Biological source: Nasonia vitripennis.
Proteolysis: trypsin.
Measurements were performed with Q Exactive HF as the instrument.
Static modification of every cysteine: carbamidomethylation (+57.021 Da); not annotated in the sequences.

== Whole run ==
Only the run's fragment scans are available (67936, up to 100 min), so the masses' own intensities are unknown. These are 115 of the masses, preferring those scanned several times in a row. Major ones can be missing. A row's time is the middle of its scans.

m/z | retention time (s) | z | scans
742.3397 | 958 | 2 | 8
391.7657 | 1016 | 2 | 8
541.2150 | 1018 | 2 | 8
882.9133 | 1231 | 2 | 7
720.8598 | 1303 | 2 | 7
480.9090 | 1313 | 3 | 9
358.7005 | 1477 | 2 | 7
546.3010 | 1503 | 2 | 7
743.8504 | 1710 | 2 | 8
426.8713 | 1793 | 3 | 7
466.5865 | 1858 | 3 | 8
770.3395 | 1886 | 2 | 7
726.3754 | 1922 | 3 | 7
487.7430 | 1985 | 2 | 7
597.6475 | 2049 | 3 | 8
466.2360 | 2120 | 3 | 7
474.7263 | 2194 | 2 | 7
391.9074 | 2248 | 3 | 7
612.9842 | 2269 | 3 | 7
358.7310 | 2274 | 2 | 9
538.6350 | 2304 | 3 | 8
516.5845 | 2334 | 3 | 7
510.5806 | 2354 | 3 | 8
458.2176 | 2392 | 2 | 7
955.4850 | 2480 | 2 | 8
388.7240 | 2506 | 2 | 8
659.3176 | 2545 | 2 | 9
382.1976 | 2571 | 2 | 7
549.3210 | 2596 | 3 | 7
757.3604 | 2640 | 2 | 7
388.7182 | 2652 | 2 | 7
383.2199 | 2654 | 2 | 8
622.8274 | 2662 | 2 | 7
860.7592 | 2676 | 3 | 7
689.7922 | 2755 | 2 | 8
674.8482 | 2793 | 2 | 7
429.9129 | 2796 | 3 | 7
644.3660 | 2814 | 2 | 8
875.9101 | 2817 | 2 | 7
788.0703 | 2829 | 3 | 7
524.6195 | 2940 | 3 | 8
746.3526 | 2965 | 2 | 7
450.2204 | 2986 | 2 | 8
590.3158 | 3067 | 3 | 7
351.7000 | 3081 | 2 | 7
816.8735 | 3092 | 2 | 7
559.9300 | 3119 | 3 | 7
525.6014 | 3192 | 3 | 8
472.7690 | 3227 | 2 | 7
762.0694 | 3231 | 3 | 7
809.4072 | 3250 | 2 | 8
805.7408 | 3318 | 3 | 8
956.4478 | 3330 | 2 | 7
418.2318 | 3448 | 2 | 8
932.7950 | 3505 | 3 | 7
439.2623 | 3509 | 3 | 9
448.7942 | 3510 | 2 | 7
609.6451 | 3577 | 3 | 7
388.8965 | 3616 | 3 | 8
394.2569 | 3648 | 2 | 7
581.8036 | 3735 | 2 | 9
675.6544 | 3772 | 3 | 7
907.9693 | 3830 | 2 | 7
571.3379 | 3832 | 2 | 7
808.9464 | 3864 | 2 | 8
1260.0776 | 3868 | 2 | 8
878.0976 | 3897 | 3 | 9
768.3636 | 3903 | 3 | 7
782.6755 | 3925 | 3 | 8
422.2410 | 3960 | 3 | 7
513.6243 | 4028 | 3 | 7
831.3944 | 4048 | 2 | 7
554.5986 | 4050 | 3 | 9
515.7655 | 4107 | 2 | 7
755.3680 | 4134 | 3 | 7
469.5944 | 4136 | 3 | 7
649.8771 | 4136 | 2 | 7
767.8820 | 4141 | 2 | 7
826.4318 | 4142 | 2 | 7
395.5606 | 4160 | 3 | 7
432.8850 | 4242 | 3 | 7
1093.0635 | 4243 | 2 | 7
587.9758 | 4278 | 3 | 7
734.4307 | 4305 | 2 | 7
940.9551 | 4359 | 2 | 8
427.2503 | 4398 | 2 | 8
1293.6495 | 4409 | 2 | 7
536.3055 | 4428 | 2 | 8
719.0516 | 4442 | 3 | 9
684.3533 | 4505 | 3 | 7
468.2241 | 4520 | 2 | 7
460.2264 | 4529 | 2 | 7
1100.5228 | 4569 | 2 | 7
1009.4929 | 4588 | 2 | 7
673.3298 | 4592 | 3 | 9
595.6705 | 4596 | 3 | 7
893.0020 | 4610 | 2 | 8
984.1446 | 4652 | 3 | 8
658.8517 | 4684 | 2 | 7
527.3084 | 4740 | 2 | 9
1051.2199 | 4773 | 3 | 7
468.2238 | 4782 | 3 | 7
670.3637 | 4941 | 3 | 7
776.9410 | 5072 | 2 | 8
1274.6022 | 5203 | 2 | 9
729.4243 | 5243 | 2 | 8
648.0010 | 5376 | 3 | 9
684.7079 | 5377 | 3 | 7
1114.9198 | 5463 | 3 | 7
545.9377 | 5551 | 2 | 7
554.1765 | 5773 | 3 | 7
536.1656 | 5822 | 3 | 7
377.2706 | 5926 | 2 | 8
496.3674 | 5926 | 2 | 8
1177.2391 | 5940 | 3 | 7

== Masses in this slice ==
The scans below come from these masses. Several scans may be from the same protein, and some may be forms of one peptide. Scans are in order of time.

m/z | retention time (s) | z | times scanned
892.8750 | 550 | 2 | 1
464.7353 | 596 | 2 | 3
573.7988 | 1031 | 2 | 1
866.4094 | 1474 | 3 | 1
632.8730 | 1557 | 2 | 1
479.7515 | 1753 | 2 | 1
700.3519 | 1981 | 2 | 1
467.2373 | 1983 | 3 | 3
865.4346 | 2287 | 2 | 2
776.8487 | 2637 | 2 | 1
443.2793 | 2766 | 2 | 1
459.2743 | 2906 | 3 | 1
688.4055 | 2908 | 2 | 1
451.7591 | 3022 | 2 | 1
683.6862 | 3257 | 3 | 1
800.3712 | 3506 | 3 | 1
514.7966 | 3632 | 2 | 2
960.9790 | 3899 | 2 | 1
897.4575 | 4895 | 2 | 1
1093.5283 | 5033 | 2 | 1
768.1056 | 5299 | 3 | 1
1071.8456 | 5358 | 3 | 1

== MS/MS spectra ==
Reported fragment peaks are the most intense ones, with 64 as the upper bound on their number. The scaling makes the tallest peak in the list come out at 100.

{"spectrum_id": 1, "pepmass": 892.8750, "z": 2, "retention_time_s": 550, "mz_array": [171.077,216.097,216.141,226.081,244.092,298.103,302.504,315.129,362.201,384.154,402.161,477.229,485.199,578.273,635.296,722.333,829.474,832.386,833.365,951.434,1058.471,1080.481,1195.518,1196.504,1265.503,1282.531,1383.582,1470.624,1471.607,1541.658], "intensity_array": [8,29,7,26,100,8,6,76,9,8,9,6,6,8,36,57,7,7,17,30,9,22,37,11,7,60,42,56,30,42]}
Peak labels:
362.20	y3 +NTK
477.23	y4 +D
578.27	y5 +T
635.30	y6 +G
722.33	y7 +S
951.43	y9 +TQ
1080.48	y10 +E
1195.52	y11 +D
1282.53	y12 +S
1383.58	y13 +T
1470.62	y14 +S
1541.66	y15 +A
244.09	b2 +NE
315.13	b3 +A
402.16	b4 +S
832.39	y8-H2O
833.37	y8-NH3
1265.50	y12-NH3
226.08	b2-H2O
298.10	b3-NH3
384.15	b4-H2O
485.20	b5-H2O
216.10	a2
Shortlist: {"NEASTSDETQSGTDNTK": "99%"}

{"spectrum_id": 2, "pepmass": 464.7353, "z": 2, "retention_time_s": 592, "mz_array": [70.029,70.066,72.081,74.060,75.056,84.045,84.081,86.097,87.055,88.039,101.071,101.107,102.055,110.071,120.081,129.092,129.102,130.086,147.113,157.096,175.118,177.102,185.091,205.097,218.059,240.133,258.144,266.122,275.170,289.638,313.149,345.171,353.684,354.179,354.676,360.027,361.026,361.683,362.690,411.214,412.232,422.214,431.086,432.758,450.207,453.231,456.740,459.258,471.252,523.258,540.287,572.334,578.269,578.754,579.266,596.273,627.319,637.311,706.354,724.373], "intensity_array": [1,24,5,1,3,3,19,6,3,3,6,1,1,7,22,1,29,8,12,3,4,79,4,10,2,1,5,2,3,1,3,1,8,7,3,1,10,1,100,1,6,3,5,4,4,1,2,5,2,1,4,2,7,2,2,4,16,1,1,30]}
Peak labels:
147.11	y1 +K
275.17	y2 +Q
412.23	y3 +H
540.29	y4 +Q
627.32	y5 +S
724.37	y6 +P
362.69	y6^2
205.10	b2 +GF
129.10	y1-H2O
130.09	y1-NH3
258.14	y2-NH3
523.26	y4-NH3
353.68	y6-H2O^2
354.18	y6-NH3^2
177.10	a2
157.10	int. PS-CO
185.09	int. PS
313.15	int. PSQ
450.21	int. PSQH
578.27	int. PSQHQ
70.07	imm P
84.05	imm Q-NH3
84.08	imm K-NH3
101.07	imm Q
101.11	imm K
110.07	imm H
120.08	imm F
Shortlist: {"GFPSQHQK": "99%"}

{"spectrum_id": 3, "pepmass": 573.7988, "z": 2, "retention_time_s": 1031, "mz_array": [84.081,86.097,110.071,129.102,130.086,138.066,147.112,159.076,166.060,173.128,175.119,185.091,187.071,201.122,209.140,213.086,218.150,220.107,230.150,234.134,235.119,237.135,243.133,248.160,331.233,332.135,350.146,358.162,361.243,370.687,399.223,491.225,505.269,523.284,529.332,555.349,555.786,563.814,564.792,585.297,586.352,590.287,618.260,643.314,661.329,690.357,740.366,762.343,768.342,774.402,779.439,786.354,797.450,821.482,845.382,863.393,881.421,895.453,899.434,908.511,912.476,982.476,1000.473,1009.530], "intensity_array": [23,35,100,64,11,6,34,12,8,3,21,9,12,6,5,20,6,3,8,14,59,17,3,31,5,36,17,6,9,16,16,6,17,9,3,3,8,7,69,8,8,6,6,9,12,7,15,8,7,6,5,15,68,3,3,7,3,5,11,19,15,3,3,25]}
Peak labels:
147.11	y1 +K
248.16	y2 +T
361.24	y3 +L
529.33	y5 +PA
586.35	y6 +G
797.45	y8 +PN
399.22	y8^2
912.48	y9 +D
1009.53	y10 +P
505.27	y10^2
235.12	b2 +HP
350.15	b3 +D
618.26	b6 +PNG
358.16	b7^2 +P
786.35	b8 +A
899.43	b9 +L
1000.47	b10 +T
129.10	y1-H2O
130.09	y1-NH3
230.15	y2-H2O
779.44	y8-H2O
895.45	y9-NH3
332.14	b3-H2O
768.34	b8-H2O
881.42	b9-H2O
982.48	b10-H2O
564.79	precursor-H2O^2
185.09	int. PD-CO
213.09	int. PD
84.08	imm K-NH3
86.10	imm L/I
110.07	imm H
Shortlist: {"HPDPNGPALTK": "99%"}

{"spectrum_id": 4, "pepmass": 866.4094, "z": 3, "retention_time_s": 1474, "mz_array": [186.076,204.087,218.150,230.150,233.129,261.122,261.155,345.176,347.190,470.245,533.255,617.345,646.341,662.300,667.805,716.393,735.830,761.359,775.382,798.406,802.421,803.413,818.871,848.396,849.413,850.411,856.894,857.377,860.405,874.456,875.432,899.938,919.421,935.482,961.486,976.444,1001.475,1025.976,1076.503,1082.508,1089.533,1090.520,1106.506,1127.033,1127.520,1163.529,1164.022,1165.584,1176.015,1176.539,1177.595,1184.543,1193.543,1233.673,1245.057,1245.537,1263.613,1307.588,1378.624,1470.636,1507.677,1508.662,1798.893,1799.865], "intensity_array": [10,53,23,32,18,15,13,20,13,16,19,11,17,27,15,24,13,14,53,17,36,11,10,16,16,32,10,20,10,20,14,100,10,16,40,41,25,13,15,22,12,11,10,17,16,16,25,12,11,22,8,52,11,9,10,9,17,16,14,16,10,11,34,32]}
Peak labels:
218.15	y2 +AK
347.19	y3 +E
533.26	y5 +AD
662.30	y6 +E
775.38	y7 +I
874.46	y8 +V
961.49	y9 +S
1089.53	y10 +Q
1263.61	y12 +SS
1378.62	y13 +D
1507.68	y14 +E
976.44	y18^2
1025.98	y19^2 +V
1076.50	y20^2 +T
1127.03	y21^2 +T
1184.54	y22^2 +D
230.15	b2 +TK
345.18	b3 +D
646.34	b6 +TTV
761.36	b7 +D
848.40	b8 +S
1090.52	b10 +NK
667.81	b12^2 +ED
1508.66	b14 +SS
818.87	b15^2 +Q
1176.02	y22-NH3^2
860.41	precursor-H2O^3
Shortlist: {"TKDTTVDSNKEDSSQSVIEADEAK": "99%"}

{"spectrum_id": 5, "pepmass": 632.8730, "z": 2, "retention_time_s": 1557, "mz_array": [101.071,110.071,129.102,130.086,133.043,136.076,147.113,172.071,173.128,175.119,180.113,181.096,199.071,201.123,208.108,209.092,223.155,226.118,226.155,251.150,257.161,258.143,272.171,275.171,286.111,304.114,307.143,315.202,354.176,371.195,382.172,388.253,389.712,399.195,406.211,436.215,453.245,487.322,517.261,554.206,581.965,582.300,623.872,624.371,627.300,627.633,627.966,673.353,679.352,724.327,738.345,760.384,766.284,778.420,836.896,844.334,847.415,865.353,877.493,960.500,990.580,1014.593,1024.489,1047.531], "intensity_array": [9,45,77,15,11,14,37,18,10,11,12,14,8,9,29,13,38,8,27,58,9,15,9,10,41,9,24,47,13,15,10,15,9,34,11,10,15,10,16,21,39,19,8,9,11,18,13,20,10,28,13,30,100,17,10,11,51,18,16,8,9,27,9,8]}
Peak labels:
147.11	y1 +K
275.17	y2 +Q
388.25	y3 +L
487.32	y4 +V
1014.59	y9
251.15	b2 +HL
679.35	b6
778.42	b7 +V
389.71	b7^2
877.49	b8 +V
990.58	b9 +L
129.10	y1-H2O
130.09	y1-NH3
257.16	y2-H2O
258.14	y2-NH3
223.16	a2
623.87	precursor-H2O^2
101.07	imm Q
110.07	imm H
624.37	precursor-H2O^2 iso1
Shortlist: {"HLTQQAVVLQK": "99%"}
Probably mixed in: ESSLSSGVSDPAK (2+), giving b3 304.11, y3 315.20, y5 517.26, y7 673.35, y8 760.38, y9 847.42, y10 960.50, y11 1047.53

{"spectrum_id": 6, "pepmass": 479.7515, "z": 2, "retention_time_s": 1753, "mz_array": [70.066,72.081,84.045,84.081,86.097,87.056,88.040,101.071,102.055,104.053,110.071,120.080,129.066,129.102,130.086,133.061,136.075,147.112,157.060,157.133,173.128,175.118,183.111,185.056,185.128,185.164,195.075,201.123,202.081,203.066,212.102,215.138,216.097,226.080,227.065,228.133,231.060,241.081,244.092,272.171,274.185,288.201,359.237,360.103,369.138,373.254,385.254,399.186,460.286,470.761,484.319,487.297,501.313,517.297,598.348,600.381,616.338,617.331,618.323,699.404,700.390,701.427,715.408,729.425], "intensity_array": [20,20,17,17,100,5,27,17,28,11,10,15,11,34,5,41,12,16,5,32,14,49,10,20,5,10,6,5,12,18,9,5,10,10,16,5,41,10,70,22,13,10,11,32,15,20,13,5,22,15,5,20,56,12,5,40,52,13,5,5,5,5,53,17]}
Peak labels:
175.12	y1 +R
288.20	y2 +L
359.24	y3 +A
487.30	y4 +Q
616.34	y5 +E
715.41	y6 +V
244.09	b2 +DQ
226.08	b2-H2O
227.07	b2-NH3
88.04	a1
216.10	a2
72.08	imm V
84.05	imm E-H2O
86.10	imm L/I
101.07	imm Q
102.06	imm E
Shortlist: {"DQVEQALR": "99%"}
Probably mixed in: DDEVQVVR (2+), giving b2 231.06, y2 274.19, b3 360.10, y3 373.25, y4 501.31, y5 600.38, y6 729.43

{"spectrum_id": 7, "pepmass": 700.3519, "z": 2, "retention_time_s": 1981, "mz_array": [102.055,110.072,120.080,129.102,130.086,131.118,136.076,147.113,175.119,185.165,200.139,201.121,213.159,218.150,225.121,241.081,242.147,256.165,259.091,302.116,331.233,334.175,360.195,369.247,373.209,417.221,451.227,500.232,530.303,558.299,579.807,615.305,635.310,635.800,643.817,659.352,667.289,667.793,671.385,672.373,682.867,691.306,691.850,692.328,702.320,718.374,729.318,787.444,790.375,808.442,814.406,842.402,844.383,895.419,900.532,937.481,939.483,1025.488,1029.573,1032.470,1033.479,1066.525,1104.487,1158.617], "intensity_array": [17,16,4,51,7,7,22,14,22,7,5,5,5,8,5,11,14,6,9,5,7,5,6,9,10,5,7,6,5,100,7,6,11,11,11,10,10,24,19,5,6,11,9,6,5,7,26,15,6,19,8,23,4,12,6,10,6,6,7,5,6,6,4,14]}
Peak labels:
175.12	y1 +R
558.30	y5
671.39	y6 +I
808.44	y7 +H
937.48	y8 +E
1066.53	y9 +E
334.18	b3 +LGY
729.32	b6 +EEH
842.40	b7 +I
814.41	a7
102.06	imm E
110.07	imm H
136.08	imm Y
Shortlist: {"LGYEEHIPGQTR": "99%"}

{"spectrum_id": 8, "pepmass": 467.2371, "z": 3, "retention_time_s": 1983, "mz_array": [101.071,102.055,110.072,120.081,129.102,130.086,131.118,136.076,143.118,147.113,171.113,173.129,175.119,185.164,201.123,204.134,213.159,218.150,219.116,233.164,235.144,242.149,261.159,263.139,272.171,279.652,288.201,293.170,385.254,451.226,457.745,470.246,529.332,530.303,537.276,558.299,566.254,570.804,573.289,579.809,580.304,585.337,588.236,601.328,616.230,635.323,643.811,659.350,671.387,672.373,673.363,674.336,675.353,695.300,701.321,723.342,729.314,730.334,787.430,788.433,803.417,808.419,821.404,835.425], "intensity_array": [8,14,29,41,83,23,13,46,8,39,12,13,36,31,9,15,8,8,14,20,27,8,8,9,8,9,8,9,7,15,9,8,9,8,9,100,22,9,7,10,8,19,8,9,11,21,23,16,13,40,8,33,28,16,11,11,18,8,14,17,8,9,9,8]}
The same neutral mass as scan 7, in a different charge state and at about the same time. Shared peaks include that scan's b6, y1, y5 and y6.
Peak labels:
175.12	y1 +R
558.30	y5
279.65	y5^2
671.39	y6 +I
643.81	y11^2
171.11	b2 +LG
729.31	b6
143.12	a2
701.32	a6
101.07	imm Q
102.06	imm E
110.07	imm H
136.08	imm Y
Shortlist: {"LGYEEHIPGQTR": "90%"}

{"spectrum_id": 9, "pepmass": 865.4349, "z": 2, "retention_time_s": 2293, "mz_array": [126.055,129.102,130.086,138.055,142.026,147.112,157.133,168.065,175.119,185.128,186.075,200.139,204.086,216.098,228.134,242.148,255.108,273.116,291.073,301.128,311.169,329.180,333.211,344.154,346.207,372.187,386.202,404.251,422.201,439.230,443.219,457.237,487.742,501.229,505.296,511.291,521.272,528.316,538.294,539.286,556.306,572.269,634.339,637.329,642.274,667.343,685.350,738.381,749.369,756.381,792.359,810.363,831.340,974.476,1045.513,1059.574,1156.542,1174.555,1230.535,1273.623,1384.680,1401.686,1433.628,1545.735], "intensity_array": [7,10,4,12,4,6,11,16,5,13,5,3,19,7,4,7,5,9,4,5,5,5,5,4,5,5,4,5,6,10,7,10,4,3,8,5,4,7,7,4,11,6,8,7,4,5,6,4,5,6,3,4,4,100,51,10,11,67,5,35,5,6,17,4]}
Peak labels:
147.11	y1 +K
333.21	y3 +SV
404.25	y4 +A
505.30	y5 +T
634.34	y6 +E
749.37	y7 +D
974.48	y9 +PQ
487.74	y9^2
1045.51	y10 +A
1174.56	y11 +E
1273.62	y12 +V
1401.69	y13 +Q
1545.74	y15 +GS
185.13	b2 +AL
242.15	b3 +G
329.18	b4 +S
457.24	b5 +Q
556.31	b6 +V
685.35	b7 +E
756.38	b8 +A
129.10	y1-H2O
130.09	y1-NH3
1156.54	y11-H2O
311.17	b4-H2O
439.23	b5-H2O
538.29	b6-H2O
539.29	b6-NH3
667.34	b7-H2O
738.38	b8-H2O
157.13	a2
528.32	a6
200.14	int. QV-CO
216.10	int. SQ
228.13	int. QV
372.19	int. GSQV
386.20	int. LGSQ
642.27	int. PQDETA
Shortlist: {"ALGSQVEAPQDETASVK": "99%"}

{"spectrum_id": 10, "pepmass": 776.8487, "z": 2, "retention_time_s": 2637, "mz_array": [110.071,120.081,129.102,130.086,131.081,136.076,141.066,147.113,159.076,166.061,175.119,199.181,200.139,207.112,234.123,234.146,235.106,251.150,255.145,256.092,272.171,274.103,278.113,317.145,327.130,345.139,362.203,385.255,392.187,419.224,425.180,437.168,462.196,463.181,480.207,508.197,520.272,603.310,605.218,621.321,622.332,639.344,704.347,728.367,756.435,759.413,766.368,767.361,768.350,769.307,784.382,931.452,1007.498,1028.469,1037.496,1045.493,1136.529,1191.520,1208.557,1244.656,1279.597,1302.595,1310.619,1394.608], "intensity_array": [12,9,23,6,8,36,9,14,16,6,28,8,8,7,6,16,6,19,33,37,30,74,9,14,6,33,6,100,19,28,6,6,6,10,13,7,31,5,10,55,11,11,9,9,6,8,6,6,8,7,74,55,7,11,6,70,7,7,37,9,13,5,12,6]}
Peak labels:
147.11	y1 +K
234.15	y2 +S
362.20	y3 +Q
419.22	y4 +G
520.27	y5 +T
621.32	y6 +T
784.38	y7 +Y
931.45	y8 +F
1045.49	y9 +N
1208.56	y10 +Y
1279.60	y11 +A
159.08	b2 +AS
274.10	b3 +D
345.14	b4 +A
769.31	b7 +YNF
129.10	y1-H2O
130.09	y1-NH3
603.31	y6-H2O
766.37	y7-H2O
767.36	y7-NH3
1028.47	y9-NH3
1191.52	y10-NH3
141.07	b2-H2O
256.09	b3-H2O
327.13	b4-H2O
605.22	b6-NH3
131.08	a2
317.15	a4
207.11	int. AY-CO
235.11	int. AY
278.11	int. YN
425.18	int. YNF
437.17	int. SDAY
120.08	imm F
136.08	imm Y
Shortlist: {"ASDAYNFYTTGQSK": "99%"}

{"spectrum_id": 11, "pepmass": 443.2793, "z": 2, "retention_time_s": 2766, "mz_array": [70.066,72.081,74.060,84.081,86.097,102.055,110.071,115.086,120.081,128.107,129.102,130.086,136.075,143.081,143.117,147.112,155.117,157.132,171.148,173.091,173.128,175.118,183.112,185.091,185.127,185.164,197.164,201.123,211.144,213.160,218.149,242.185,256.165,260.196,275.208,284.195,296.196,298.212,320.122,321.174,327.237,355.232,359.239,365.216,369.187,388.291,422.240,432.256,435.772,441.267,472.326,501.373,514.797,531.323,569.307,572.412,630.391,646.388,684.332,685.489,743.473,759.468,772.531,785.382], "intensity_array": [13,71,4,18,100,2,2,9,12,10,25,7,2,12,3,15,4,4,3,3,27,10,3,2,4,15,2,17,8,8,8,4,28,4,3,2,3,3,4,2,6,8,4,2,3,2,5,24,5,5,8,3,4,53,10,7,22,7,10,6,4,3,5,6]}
Peak labels:
175.12	y1 +R
432.26	y4 +GSL
531.32	y5 +V
630.39	y6 +V
743.47	y7 +L
143.08	b2 +AA
256.17	b3 +L
355.23	b4 +V
115.09	a2
327.24	a4
157.13	int. AL-CO
173.13	int. SL-CO
183.11	int. SL-H2O
185.13	int. AL
185.16	int. LV-CO
201.12	int. SL
213.16	int. LV
284.20	int. ALV
72.08	imm V
86.10	imm L/I
Shortlist: {"AALVVGSLR": "99%"}

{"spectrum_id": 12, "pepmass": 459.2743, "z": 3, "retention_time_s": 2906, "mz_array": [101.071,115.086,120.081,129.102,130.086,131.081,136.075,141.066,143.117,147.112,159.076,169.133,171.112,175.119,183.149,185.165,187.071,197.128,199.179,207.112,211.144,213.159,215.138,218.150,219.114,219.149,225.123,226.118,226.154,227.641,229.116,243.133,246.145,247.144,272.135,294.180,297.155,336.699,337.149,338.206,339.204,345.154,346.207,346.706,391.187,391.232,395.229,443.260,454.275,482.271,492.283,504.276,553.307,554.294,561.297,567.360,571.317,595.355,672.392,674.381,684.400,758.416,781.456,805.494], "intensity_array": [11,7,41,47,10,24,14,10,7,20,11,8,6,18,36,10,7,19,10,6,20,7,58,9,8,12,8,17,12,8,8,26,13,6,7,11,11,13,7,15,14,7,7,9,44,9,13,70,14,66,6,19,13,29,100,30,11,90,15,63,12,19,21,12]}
Peak labels:
147.11	y1 +K
218.15	y2 +A
346.21	y3 +Q
443.26	y4 +P
571.32	y5 +Q
684.40	y6 +L
781.46	y7 +P
391.23	y7^2
272.14	b2 +DR
482.27	b4 +PL
595.36	b5 +L
346.71	b6^2 +P
805.49	b7 +L
129.10	y1-H2O
130.09	y1-NH3
554.29	y5-NH3
454.28	a4
567.36	a5
297.16	int. PQA
339.20	int. PLQ
101.07	imm Q
Shortlist: {"DRPLLPLQPQAK": "99%"}

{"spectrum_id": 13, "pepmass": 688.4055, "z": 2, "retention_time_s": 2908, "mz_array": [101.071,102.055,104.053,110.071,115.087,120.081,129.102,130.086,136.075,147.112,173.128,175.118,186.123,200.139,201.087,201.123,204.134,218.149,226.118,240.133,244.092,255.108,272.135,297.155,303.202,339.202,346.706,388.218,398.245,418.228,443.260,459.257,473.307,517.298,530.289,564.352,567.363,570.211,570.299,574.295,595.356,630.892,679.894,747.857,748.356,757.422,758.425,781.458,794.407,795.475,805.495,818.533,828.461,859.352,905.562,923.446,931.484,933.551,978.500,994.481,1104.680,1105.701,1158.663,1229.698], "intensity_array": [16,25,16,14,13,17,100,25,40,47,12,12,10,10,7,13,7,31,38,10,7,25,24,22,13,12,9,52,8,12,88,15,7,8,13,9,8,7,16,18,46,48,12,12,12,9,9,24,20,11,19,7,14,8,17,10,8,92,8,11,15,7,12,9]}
The same neutral mass as scan 12, in a different charge state and at about the same time. Recurring here: scan 12's b2, b5, b6^2, b7, y1, y2, y4 and y7.
Peak labels:
147.11	y1 +K
218.15	y2 +A
443.26	y4 +PQ
781.46	y7 +PLQ
1104.68	y10 +PLL
630.89	y11^2 +R
272.14	b2 +DR
595.36	b5 +PLL
346.71	b6^2 +P
805.50	b7 +L
933.55	b8 +Q
1158.66	b10 +PQ
1229.70	b11 +A
129.10	y1-H2O
130.09	y1-NH3
200.14	y2-H2O
201.12	y2-NH3
255.11	b2-NH3
567.36	a5
905.56	a8
679.89	precursor-NH3^2
226.12	int. QP
297.16	int. PQA
339.20	int. PLQ
101.07	imm Q
Shortlist: {"DRPLLPLQPQAK": "99%"}

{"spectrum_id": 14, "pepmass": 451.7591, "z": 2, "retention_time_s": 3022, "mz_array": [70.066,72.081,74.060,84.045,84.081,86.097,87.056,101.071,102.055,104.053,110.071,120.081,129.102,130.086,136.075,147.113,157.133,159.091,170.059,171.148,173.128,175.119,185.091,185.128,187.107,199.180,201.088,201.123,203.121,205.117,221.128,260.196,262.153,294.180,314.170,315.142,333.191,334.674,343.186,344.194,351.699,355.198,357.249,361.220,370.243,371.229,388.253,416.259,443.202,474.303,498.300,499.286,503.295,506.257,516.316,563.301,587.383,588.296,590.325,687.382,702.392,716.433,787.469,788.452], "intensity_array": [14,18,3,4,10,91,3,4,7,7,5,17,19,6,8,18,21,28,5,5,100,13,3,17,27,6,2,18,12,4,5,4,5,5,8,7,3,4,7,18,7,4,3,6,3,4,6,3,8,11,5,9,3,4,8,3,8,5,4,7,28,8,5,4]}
Peak labels:
147.11	y1 +K
260.20	y2 +I
388.25	y3 +Q
516.32	y4 +Q
702.39	y5 +W
351.70	y5^2
201.12	b2 +SL
129.10	y1-H2O
130.09	y1-NH3
370.24	y3-H2O
371.23	y3-NH3
498.30	y4-H2O
499.29	y4-NH3
343.19	y5-NH3^2
173.13	a2
443.20	int. WQQ
84.05	imm Q-NH3
84.08	imm K-NH3
86.10	imm L/I
101.07	imm Q
159.09	imm W
Shortlist: {"SLWQQIK": "99%"}

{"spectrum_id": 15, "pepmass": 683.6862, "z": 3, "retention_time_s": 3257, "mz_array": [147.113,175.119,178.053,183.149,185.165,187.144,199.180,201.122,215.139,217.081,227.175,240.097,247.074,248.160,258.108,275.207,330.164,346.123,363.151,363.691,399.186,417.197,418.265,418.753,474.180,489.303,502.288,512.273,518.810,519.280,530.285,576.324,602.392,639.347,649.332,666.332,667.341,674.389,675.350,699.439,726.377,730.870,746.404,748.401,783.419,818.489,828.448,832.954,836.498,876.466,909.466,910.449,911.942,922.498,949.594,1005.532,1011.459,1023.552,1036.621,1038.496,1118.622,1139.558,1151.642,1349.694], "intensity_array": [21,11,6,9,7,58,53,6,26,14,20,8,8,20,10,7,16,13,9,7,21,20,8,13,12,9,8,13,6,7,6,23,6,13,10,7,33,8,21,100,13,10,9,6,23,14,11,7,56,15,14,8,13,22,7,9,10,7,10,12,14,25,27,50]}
Peak labels:
147.11	y1 +K
275.21	y2 +K
519.28	y4 +DE
746.40	y6 +NI
909.47	y7 +Y
1139.56	y9 +TE
1349.69	y11 +PL
675.35	y11^2
911.94	y15^2
227.18	b2 +IL
730.87	y12-NH3^2
199.18	a2
330.16	int. LTD
346.12	int. TDE
474.18	int. TDEQ
Shortlist: {"ILTDEQPLTEYNIDEKK": "99%"}

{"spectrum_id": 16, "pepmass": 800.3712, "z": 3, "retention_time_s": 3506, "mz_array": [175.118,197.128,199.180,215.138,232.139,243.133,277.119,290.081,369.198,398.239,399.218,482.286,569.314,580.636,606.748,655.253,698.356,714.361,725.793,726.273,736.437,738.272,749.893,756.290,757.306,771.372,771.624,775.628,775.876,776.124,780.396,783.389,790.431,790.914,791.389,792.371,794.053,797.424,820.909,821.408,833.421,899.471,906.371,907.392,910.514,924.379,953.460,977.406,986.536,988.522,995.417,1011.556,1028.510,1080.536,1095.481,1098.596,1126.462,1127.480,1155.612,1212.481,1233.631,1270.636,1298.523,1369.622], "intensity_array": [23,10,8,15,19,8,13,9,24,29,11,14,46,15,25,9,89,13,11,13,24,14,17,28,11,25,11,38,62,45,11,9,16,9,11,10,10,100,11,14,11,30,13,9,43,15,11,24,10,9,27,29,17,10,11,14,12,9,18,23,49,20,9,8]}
Peak labels:
175.12	y1 +R
232.14	y2 +G
369.20	y3 +H
482.29	y4 +L
569.31	y5 +S
698.36	y6 +E
797.42	y7 +V
399.22	y7^2
910.51	y8 +L
1011.56	y9 +T
1098.60	y10 +S
1155.61	y11 +G
1270.64	y12 +D
820.91	y16^2
290.08	b2 +EC
655.25	b5 +LDH
756.29	b6 +T
924.38	b8 +PA
995.42	b9 +A
1126.46	b10 +M
1298.52	b12 +DG
780.40	y7-NH3
906.37	b8-H2O
977.41	b9-H2O
197.13	int. TL-H2O
215.14	int. TL
821.41	y16^2 iso1
Shortlist: {"ECLDHTPAAMDGSTLVESLHGR isolated at M+3": "99%"}

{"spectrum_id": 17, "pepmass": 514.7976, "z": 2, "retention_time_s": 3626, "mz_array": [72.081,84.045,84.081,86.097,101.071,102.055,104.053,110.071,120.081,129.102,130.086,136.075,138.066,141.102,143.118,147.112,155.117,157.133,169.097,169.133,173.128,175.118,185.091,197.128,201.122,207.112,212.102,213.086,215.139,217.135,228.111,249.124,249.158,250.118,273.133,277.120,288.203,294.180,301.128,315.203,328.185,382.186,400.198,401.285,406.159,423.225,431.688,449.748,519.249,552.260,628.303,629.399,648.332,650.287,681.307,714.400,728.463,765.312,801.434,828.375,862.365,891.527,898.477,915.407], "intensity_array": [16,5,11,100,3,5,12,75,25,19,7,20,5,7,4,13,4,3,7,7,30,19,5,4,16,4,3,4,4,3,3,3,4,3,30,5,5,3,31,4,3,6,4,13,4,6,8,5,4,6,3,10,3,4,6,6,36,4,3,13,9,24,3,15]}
Peak labels:
175.12	y1 +R
288.20	y2 +L
401.29	y3 +L
629.40	y5 +LD
315.20	y5^2
728.46	y6 +V
891.53	y7 +Y
301.13	b2 +HY
400.20	b3 +V
628.30	b5 +LD
382.19	b3-H2O
273.13	a2
328.19	int. VLD
72.08	imm V
86.10	imm L/I
110.07	imm H
136.08	imm Y
Shortlist: {"HYVLDLLR": "99%"}

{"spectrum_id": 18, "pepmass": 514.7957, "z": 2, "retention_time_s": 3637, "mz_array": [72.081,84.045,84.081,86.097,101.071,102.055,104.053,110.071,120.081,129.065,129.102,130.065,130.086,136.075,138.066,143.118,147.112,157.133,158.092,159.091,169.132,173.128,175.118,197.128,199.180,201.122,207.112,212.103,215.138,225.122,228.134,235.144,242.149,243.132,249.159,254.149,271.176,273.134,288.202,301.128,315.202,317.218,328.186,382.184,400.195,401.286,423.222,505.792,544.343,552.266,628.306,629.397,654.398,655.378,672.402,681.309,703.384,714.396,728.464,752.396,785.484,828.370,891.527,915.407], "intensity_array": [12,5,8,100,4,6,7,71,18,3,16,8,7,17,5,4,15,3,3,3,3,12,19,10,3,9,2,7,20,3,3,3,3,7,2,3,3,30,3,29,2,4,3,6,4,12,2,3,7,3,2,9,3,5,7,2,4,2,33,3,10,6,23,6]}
The same precursor as scan 17 and at about the same time. Shared peaks include that scan's b5, y1, y2, y3, y5, y5^2, y6 and y7.
Peak labels:
175.12	y1 +R
288.20	y2 +L
401.29	y3 +L
629.40	y5 +LD
315.20	y5^2
728.46	y6 +V
891.53	y7 +Y
301.13	b2 +HY
400.20	b3 +V
628.31	b5 +LD
158.09	y1-NH3
271.18	y2-NH3
382.18	b3-H2O
273.13	a2
505.79	precursor-H2O^2
328.19	int. VLD
72.08	imm V
86.10	imm L/I
110.07	imm H
136.08	imm Y
Shortlist: {"HYVLDLLR": "99%"}

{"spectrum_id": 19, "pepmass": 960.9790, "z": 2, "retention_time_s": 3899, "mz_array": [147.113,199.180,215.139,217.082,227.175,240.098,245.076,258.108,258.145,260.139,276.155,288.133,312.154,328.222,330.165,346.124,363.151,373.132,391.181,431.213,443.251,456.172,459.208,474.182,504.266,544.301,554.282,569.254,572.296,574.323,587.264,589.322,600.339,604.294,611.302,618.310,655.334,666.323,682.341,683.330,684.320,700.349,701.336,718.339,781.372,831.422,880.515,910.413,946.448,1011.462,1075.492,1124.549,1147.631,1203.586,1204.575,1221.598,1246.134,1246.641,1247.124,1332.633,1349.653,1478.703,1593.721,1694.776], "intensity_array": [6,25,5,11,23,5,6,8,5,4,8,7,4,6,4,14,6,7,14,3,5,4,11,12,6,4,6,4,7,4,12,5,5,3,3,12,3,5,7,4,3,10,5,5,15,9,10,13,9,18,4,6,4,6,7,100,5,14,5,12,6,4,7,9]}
Compared with scan 15, the neutral mass is about 128.09 Da lighter. The peaks in common include scan 15's b2 and y1. Moved by the same mass: scan 15's y4 to 391.18 (y3 here), y6 to 618.31 (y5 here), y7 to 781.37 (y6 here), y9 to 1011.46 (y8 here), y11 to 1221.60 (y10 here).
Peak labels:
147.11	y1 +K
276.16	y2 +E
391.18	y3 +D
504.27	y4 +I
618.31	y5 +N
781.37	y6 +Y
910.41	y7 +E
1011.46	y8 +T
1124.55	y9 +L
1221.60	y10 +P
611.30	y10^2
1349.65	y11 +Q
1478.70	y12 +E
1593.72	y13 +D
1694.78	y14 +T
227.18	b2 +IL
328.22	b3 +T
443.25	b4 +D
572.30	b5 +E
700.35	b6 +Q
258.15	y2-H2O
1203.59	y10-H2O
1204.58	y10-NH3
1332.63	y11-NH3
666.32	y11-H2O^2
554.28	b5-H2O
682.34	b6-H2O
683.33	b6-NH3
199.18	a2
544.30	a5
215.14	int. LT
217.08	int. TD
240.10	int. EQ-H2O
245.08	int. DE
258.11	int. EQ
312.15	int. LTD-H2O
330.17	int. LTD
346.12	int. TDE
459.21	int. LTDE
474.18	int. TDEQ
604.29	int. PLTEY
718.34	int. PLTEYN
Shortlist: {"ILTDEQPLTEYNIDEK": "99%"}

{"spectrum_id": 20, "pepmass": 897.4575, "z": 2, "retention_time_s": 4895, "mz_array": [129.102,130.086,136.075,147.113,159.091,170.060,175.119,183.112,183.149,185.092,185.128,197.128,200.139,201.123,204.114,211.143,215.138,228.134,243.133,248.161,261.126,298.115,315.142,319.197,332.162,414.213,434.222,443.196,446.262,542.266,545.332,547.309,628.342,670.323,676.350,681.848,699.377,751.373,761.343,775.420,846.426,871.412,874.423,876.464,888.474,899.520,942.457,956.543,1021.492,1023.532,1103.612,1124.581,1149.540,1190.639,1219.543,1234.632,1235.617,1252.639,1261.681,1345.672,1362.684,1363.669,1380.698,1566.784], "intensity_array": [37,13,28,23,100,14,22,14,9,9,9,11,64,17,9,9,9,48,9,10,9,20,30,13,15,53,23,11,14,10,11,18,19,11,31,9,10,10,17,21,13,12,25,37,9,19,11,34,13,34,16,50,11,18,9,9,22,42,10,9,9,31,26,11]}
Peak labels:
147.11	y1 +K
248.16	y2 +T
319.20	y3 +A
434.22	y4 +D
547.31	y5 +I
676.35	y6 +E
775.42	y7 +V
876.46	y8 +T
1023.53	y9 +F
1124.58	y10 +T
1252.64	y11 +Q
1380.70	y12 +Q
1566.78	y13 +W
228.13	b2 +NL
414.21	b3 +W
542.27	b4 +Q
670.32	b5 +Q
129.10	y1-H2O
130.09	y1-NH3
1234.63	y11-H2O
1235.62	y11-NH3
1362.68	y12-H2O
1363.67	y12-NH3
681.85	y12-H2O^2
200.14	a2
183.11	int. TV-H2O
201.12	int. TV
215.14	int. EI-CO
243.13	int. EI
315.14	int. WQ
159.09	imm W
Shortlist: {"NLWQQTFTVEIDATK": "99%"}

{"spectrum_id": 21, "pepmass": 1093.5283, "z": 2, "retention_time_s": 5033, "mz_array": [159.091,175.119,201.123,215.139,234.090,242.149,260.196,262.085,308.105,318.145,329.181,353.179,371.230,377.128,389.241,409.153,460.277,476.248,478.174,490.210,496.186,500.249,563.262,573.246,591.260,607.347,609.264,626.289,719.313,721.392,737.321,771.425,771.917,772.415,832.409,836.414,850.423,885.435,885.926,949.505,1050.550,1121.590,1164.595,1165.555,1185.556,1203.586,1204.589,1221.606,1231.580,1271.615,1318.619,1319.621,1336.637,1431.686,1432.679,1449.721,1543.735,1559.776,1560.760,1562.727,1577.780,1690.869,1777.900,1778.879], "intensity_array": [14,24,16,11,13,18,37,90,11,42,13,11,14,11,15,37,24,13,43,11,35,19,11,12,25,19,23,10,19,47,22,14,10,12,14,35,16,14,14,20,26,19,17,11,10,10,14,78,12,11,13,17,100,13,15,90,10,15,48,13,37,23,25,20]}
Peak labels:
260.20	y2 +LK
389.24	y3 +E
460.28	y4 +A
607.35	y5 +F
721.39	y6 +N
836.41	y7 +D
949.51	y8 +L
1050.55	y9 +T
1164.60	y10 +N
1221.61	y11 +G
1336.64	y12 +D
1449.72	y13 +L
1577.78	y14 +Q
1690.87	y15 +L
1777.90	y16 +S
262.09	b2 +TC
409.15	b3 +F
496.19	b4 +S
609.26	b5 +L
737.32	b6 +Q
850.42	b7 +L
371.23	y3-H2O
1203.59	y11-H2O
1204.59	y11-NH3
1318.62	y12-H2O
1319.62	y12-NH3
1431.69	y13-H2O
1432.68	y13-NH3
1559.78	y14-H2O
1560.76	y14-NH3
478.17	b4-H2O
591.26	b5-H2O
719.31	b6-H2O
832.41	b7-H2O
234.09	a2
201.12	int. SL
215.14	int. TL
242.15	int. LQ
308.11	int. CF
329.18	int. SLQ
476.25	int. FSLQ
Shortlist: {"TCFSLQLDGNTLDNFAELK": "99%"}

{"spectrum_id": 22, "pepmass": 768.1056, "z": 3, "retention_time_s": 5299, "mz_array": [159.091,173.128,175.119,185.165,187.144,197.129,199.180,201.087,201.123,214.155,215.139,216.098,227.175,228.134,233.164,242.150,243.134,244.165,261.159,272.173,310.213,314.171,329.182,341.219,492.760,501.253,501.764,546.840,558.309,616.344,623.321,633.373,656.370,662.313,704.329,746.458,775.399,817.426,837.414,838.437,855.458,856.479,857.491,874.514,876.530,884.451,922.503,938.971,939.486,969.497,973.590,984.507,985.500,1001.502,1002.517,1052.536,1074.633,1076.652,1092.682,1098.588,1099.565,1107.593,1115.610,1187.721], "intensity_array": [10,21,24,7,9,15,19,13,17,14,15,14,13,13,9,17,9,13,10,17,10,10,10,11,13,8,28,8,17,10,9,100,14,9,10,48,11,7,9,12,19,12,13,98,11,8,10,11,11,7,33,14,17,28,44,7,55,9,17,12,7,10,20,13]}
Peak labels:
175.12	y1 +R
633.37	y5
746.46	y6 +L
874.51	y7 +Q
973.59	y8 +V
1074.63	y9 +T
1187.72	y10 +L
242.15	b2 +QL
341.22	b3 +V
855.46	b8
1002.52	b9 +F
501.76	b9^2
1115.61	b10 +L
558.31	b10^2
616.34	y5-NH3
857.49	y7-NH3
838.44	b8-NH3
984.51	b9-H2O
985.50	b9-NH3
492.76	b9-H2O^2
1098.59	b10-NH3
656.37	b12-H2O^2
214.16	a2
173.13	int. TV-CO
187.14	int. LT-CO
197.13	int. LT-H2O
199.18	int. LL-CO
201.09	int. AE
201.12	int. TV
215.14	int. LT
227.18	int. LL
228.13	int. VQ
233.16	int. FL-CO
261.16	int. FL
329.18	int. TVQ
Shortlist: {"QLVKDAAEFLLTVQLPTFIR": "90%"}

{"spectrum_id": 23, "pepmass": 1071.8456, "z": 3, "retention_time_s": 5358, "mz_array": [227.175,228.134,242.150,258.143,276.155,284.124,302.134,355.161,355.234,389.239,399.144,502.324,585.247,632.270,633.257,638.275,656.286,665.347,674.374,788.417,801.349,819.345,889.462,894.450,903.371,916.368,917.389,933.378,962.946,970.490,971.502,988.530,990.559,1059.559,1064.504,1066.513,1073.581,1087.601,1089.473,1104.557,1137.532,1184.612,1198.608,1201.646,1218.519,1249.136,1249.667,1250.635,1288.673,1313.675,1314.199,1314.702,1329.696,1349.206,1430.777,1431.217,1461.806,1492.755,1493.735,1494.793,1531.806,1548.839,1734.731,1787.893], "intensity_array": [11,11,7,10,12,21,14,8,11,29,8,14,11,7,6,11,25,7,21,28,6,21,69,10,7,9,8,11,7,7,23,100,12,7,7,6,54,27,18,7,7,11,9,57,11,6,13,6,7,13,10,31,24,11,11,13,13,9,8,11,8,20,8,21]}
Peak labels:
276.16	y2 +EK
389.24	y3 +L
502.32	y4 +I
674.37	y6 +GD
788.42	y7 +N
889.46	y8 +T
988.53	y9 +V
1087.60	y10 +V
1201.65	y11 +N
1314.70	y12 +L
1461.81	y13 +F
1548.84	y14 +S
302.13	b3 +SVD
585.25	b6 +PAD
656.29	b7 +A
819.35	b8 +Y
933.38	b9 +N
1089.47	b11 +GV
1218.52	b12 +E
258.14	y2-H2O
971.50	y9-NH3
1184.61	y11-NH3
1531.81	y14-NH3
284.12	b3-H2O
638.28	b7-H2O
801.35	b8-H2O
916.37	b9-NH3
1734.73	b17-H2O
227.18	int. IL
228.13	int. LN
355.16	int. PADA
632.27	int. PADAYN
Shortlist: {"SVDPADAYNGVECSSLSFLNVVTNGDILEK": "99%"}

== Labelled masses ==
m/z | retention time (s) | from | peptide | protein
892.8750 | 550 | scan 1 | NEASTSDETQSGTDNTK | UV excision repair protein RAD23 (A0A7M7GG87)
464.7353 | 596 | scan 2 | GFPSQHQK | UV excision repair protein RAD23 (A0A7M7GG87)
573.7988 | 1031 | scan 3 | HPDPNGPALTK | Clustered mitochondria protein homolog (A0A7M7GCA3)
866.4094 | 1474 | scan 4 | TKDTTVDSNKEDSSQSVIEADEAK | Clustered mitochondria protein homolog (A0A7M7GCA3)
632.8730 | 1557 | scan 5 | HLTQQAVVLQK | Clustered mitochondria protein homolog (A0A7M7GCA3)
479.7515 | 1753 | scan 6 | DQVEQALR | UV excision repair protein RAD23 (A0A7M7GG87)
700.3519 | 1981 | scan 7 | LGYEEHIPGQTR | Clustered mitochondria protein homolog (A0A7M7GCA3)
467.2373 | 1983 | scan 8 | LGYEEHIPGQTR | Clustered mitochondria protein homolog (A0A7M7GCA3)
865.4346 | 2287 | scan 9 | ALGSQVEAPQDETASVK | Clustered mitochondria protein homolog (A0A7M7GCA3)
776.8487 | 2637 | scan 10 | ASDAYNFYTTGQSK | Clustered mitochondria protein homolog (A0A7M7GCA3)
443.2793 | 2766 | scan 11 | AALVVGSLR | Clustered mitochondria protein homolog (A0A7M7GCA3)
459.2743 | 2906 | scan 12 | DRPLLPLQPQAK | Clustered mitochondria protein homolog (A0A7M7GCA3)
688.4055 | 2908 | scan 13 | DRPLLPLQPQAK | Clustered mitochondria protein homolog (A0A7M7GCA3)
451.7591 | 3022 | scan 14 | SLWQQIK | Clustered mitochondria protein homolog (A0A7M7GCA3)
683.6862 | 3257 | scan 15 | ILTDEQPLTEYNIDEKK | UV excision repair protein RAD23 (A0A7M7GG87)
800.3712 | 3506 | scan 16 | ECLDHTPAAMDGSTLVESLHGR isolated at M+3 | Clustered mitochondria protein homolog (A0A7M7GCA3)
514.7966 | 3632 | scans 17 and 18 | HYVLDLLR | Clustered mitochondria protein homolog (A0A7M7GCA3)
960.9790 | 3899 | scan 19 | ILTDEQPLTEYNIDEK | UV excision repair protein RAD23 (A0A7M7GG87)
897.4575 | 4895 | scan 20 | NLWQQTFTVEIDATK | UV excision repair protein RAD23 (A0A7M7GG87)
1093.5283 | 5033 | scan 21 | TCFSLQLDGNTLDNFAELK | Clustered mitochondria protein homolog (A0A7M7GCA3)
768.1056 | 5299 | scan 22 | QLVKDAAEFLLTVQLPTFIR | Clustered mitochondria protein homolog (A0A7M7GCA3)
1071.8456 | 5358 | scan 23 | SVDPADAYNGVECSSLSFLNVVTNGDILEK | Clustered mitochondria protein homolog (A0A7M7GCA3)

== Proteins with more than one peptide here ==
- Scans 1, 2, 6, 15, 19 and 20: 6 peptides of UV excision repair protein RAD23 (A0A7M7GG87). These scans cover residues 7-21, 35-42, 49-65, 76-92 and 182-189 of its 377 residues.
- Scans 3, 4, 5, 7, 8, 9, 10, 11, 12, 13, 14, 16, 17, 18, 21, 22 and 23: 14 peptides of Clustered mitochondria protein homolog (A0A7M7GCA3). These scans cover residues 2-18, 147-165, 201-230, 252-263, 400-411, 617-624, 730-753, 782-790, 809-819, 822-863, 974-980, 1057-1070 and 1278-1288 of its 1373 residues.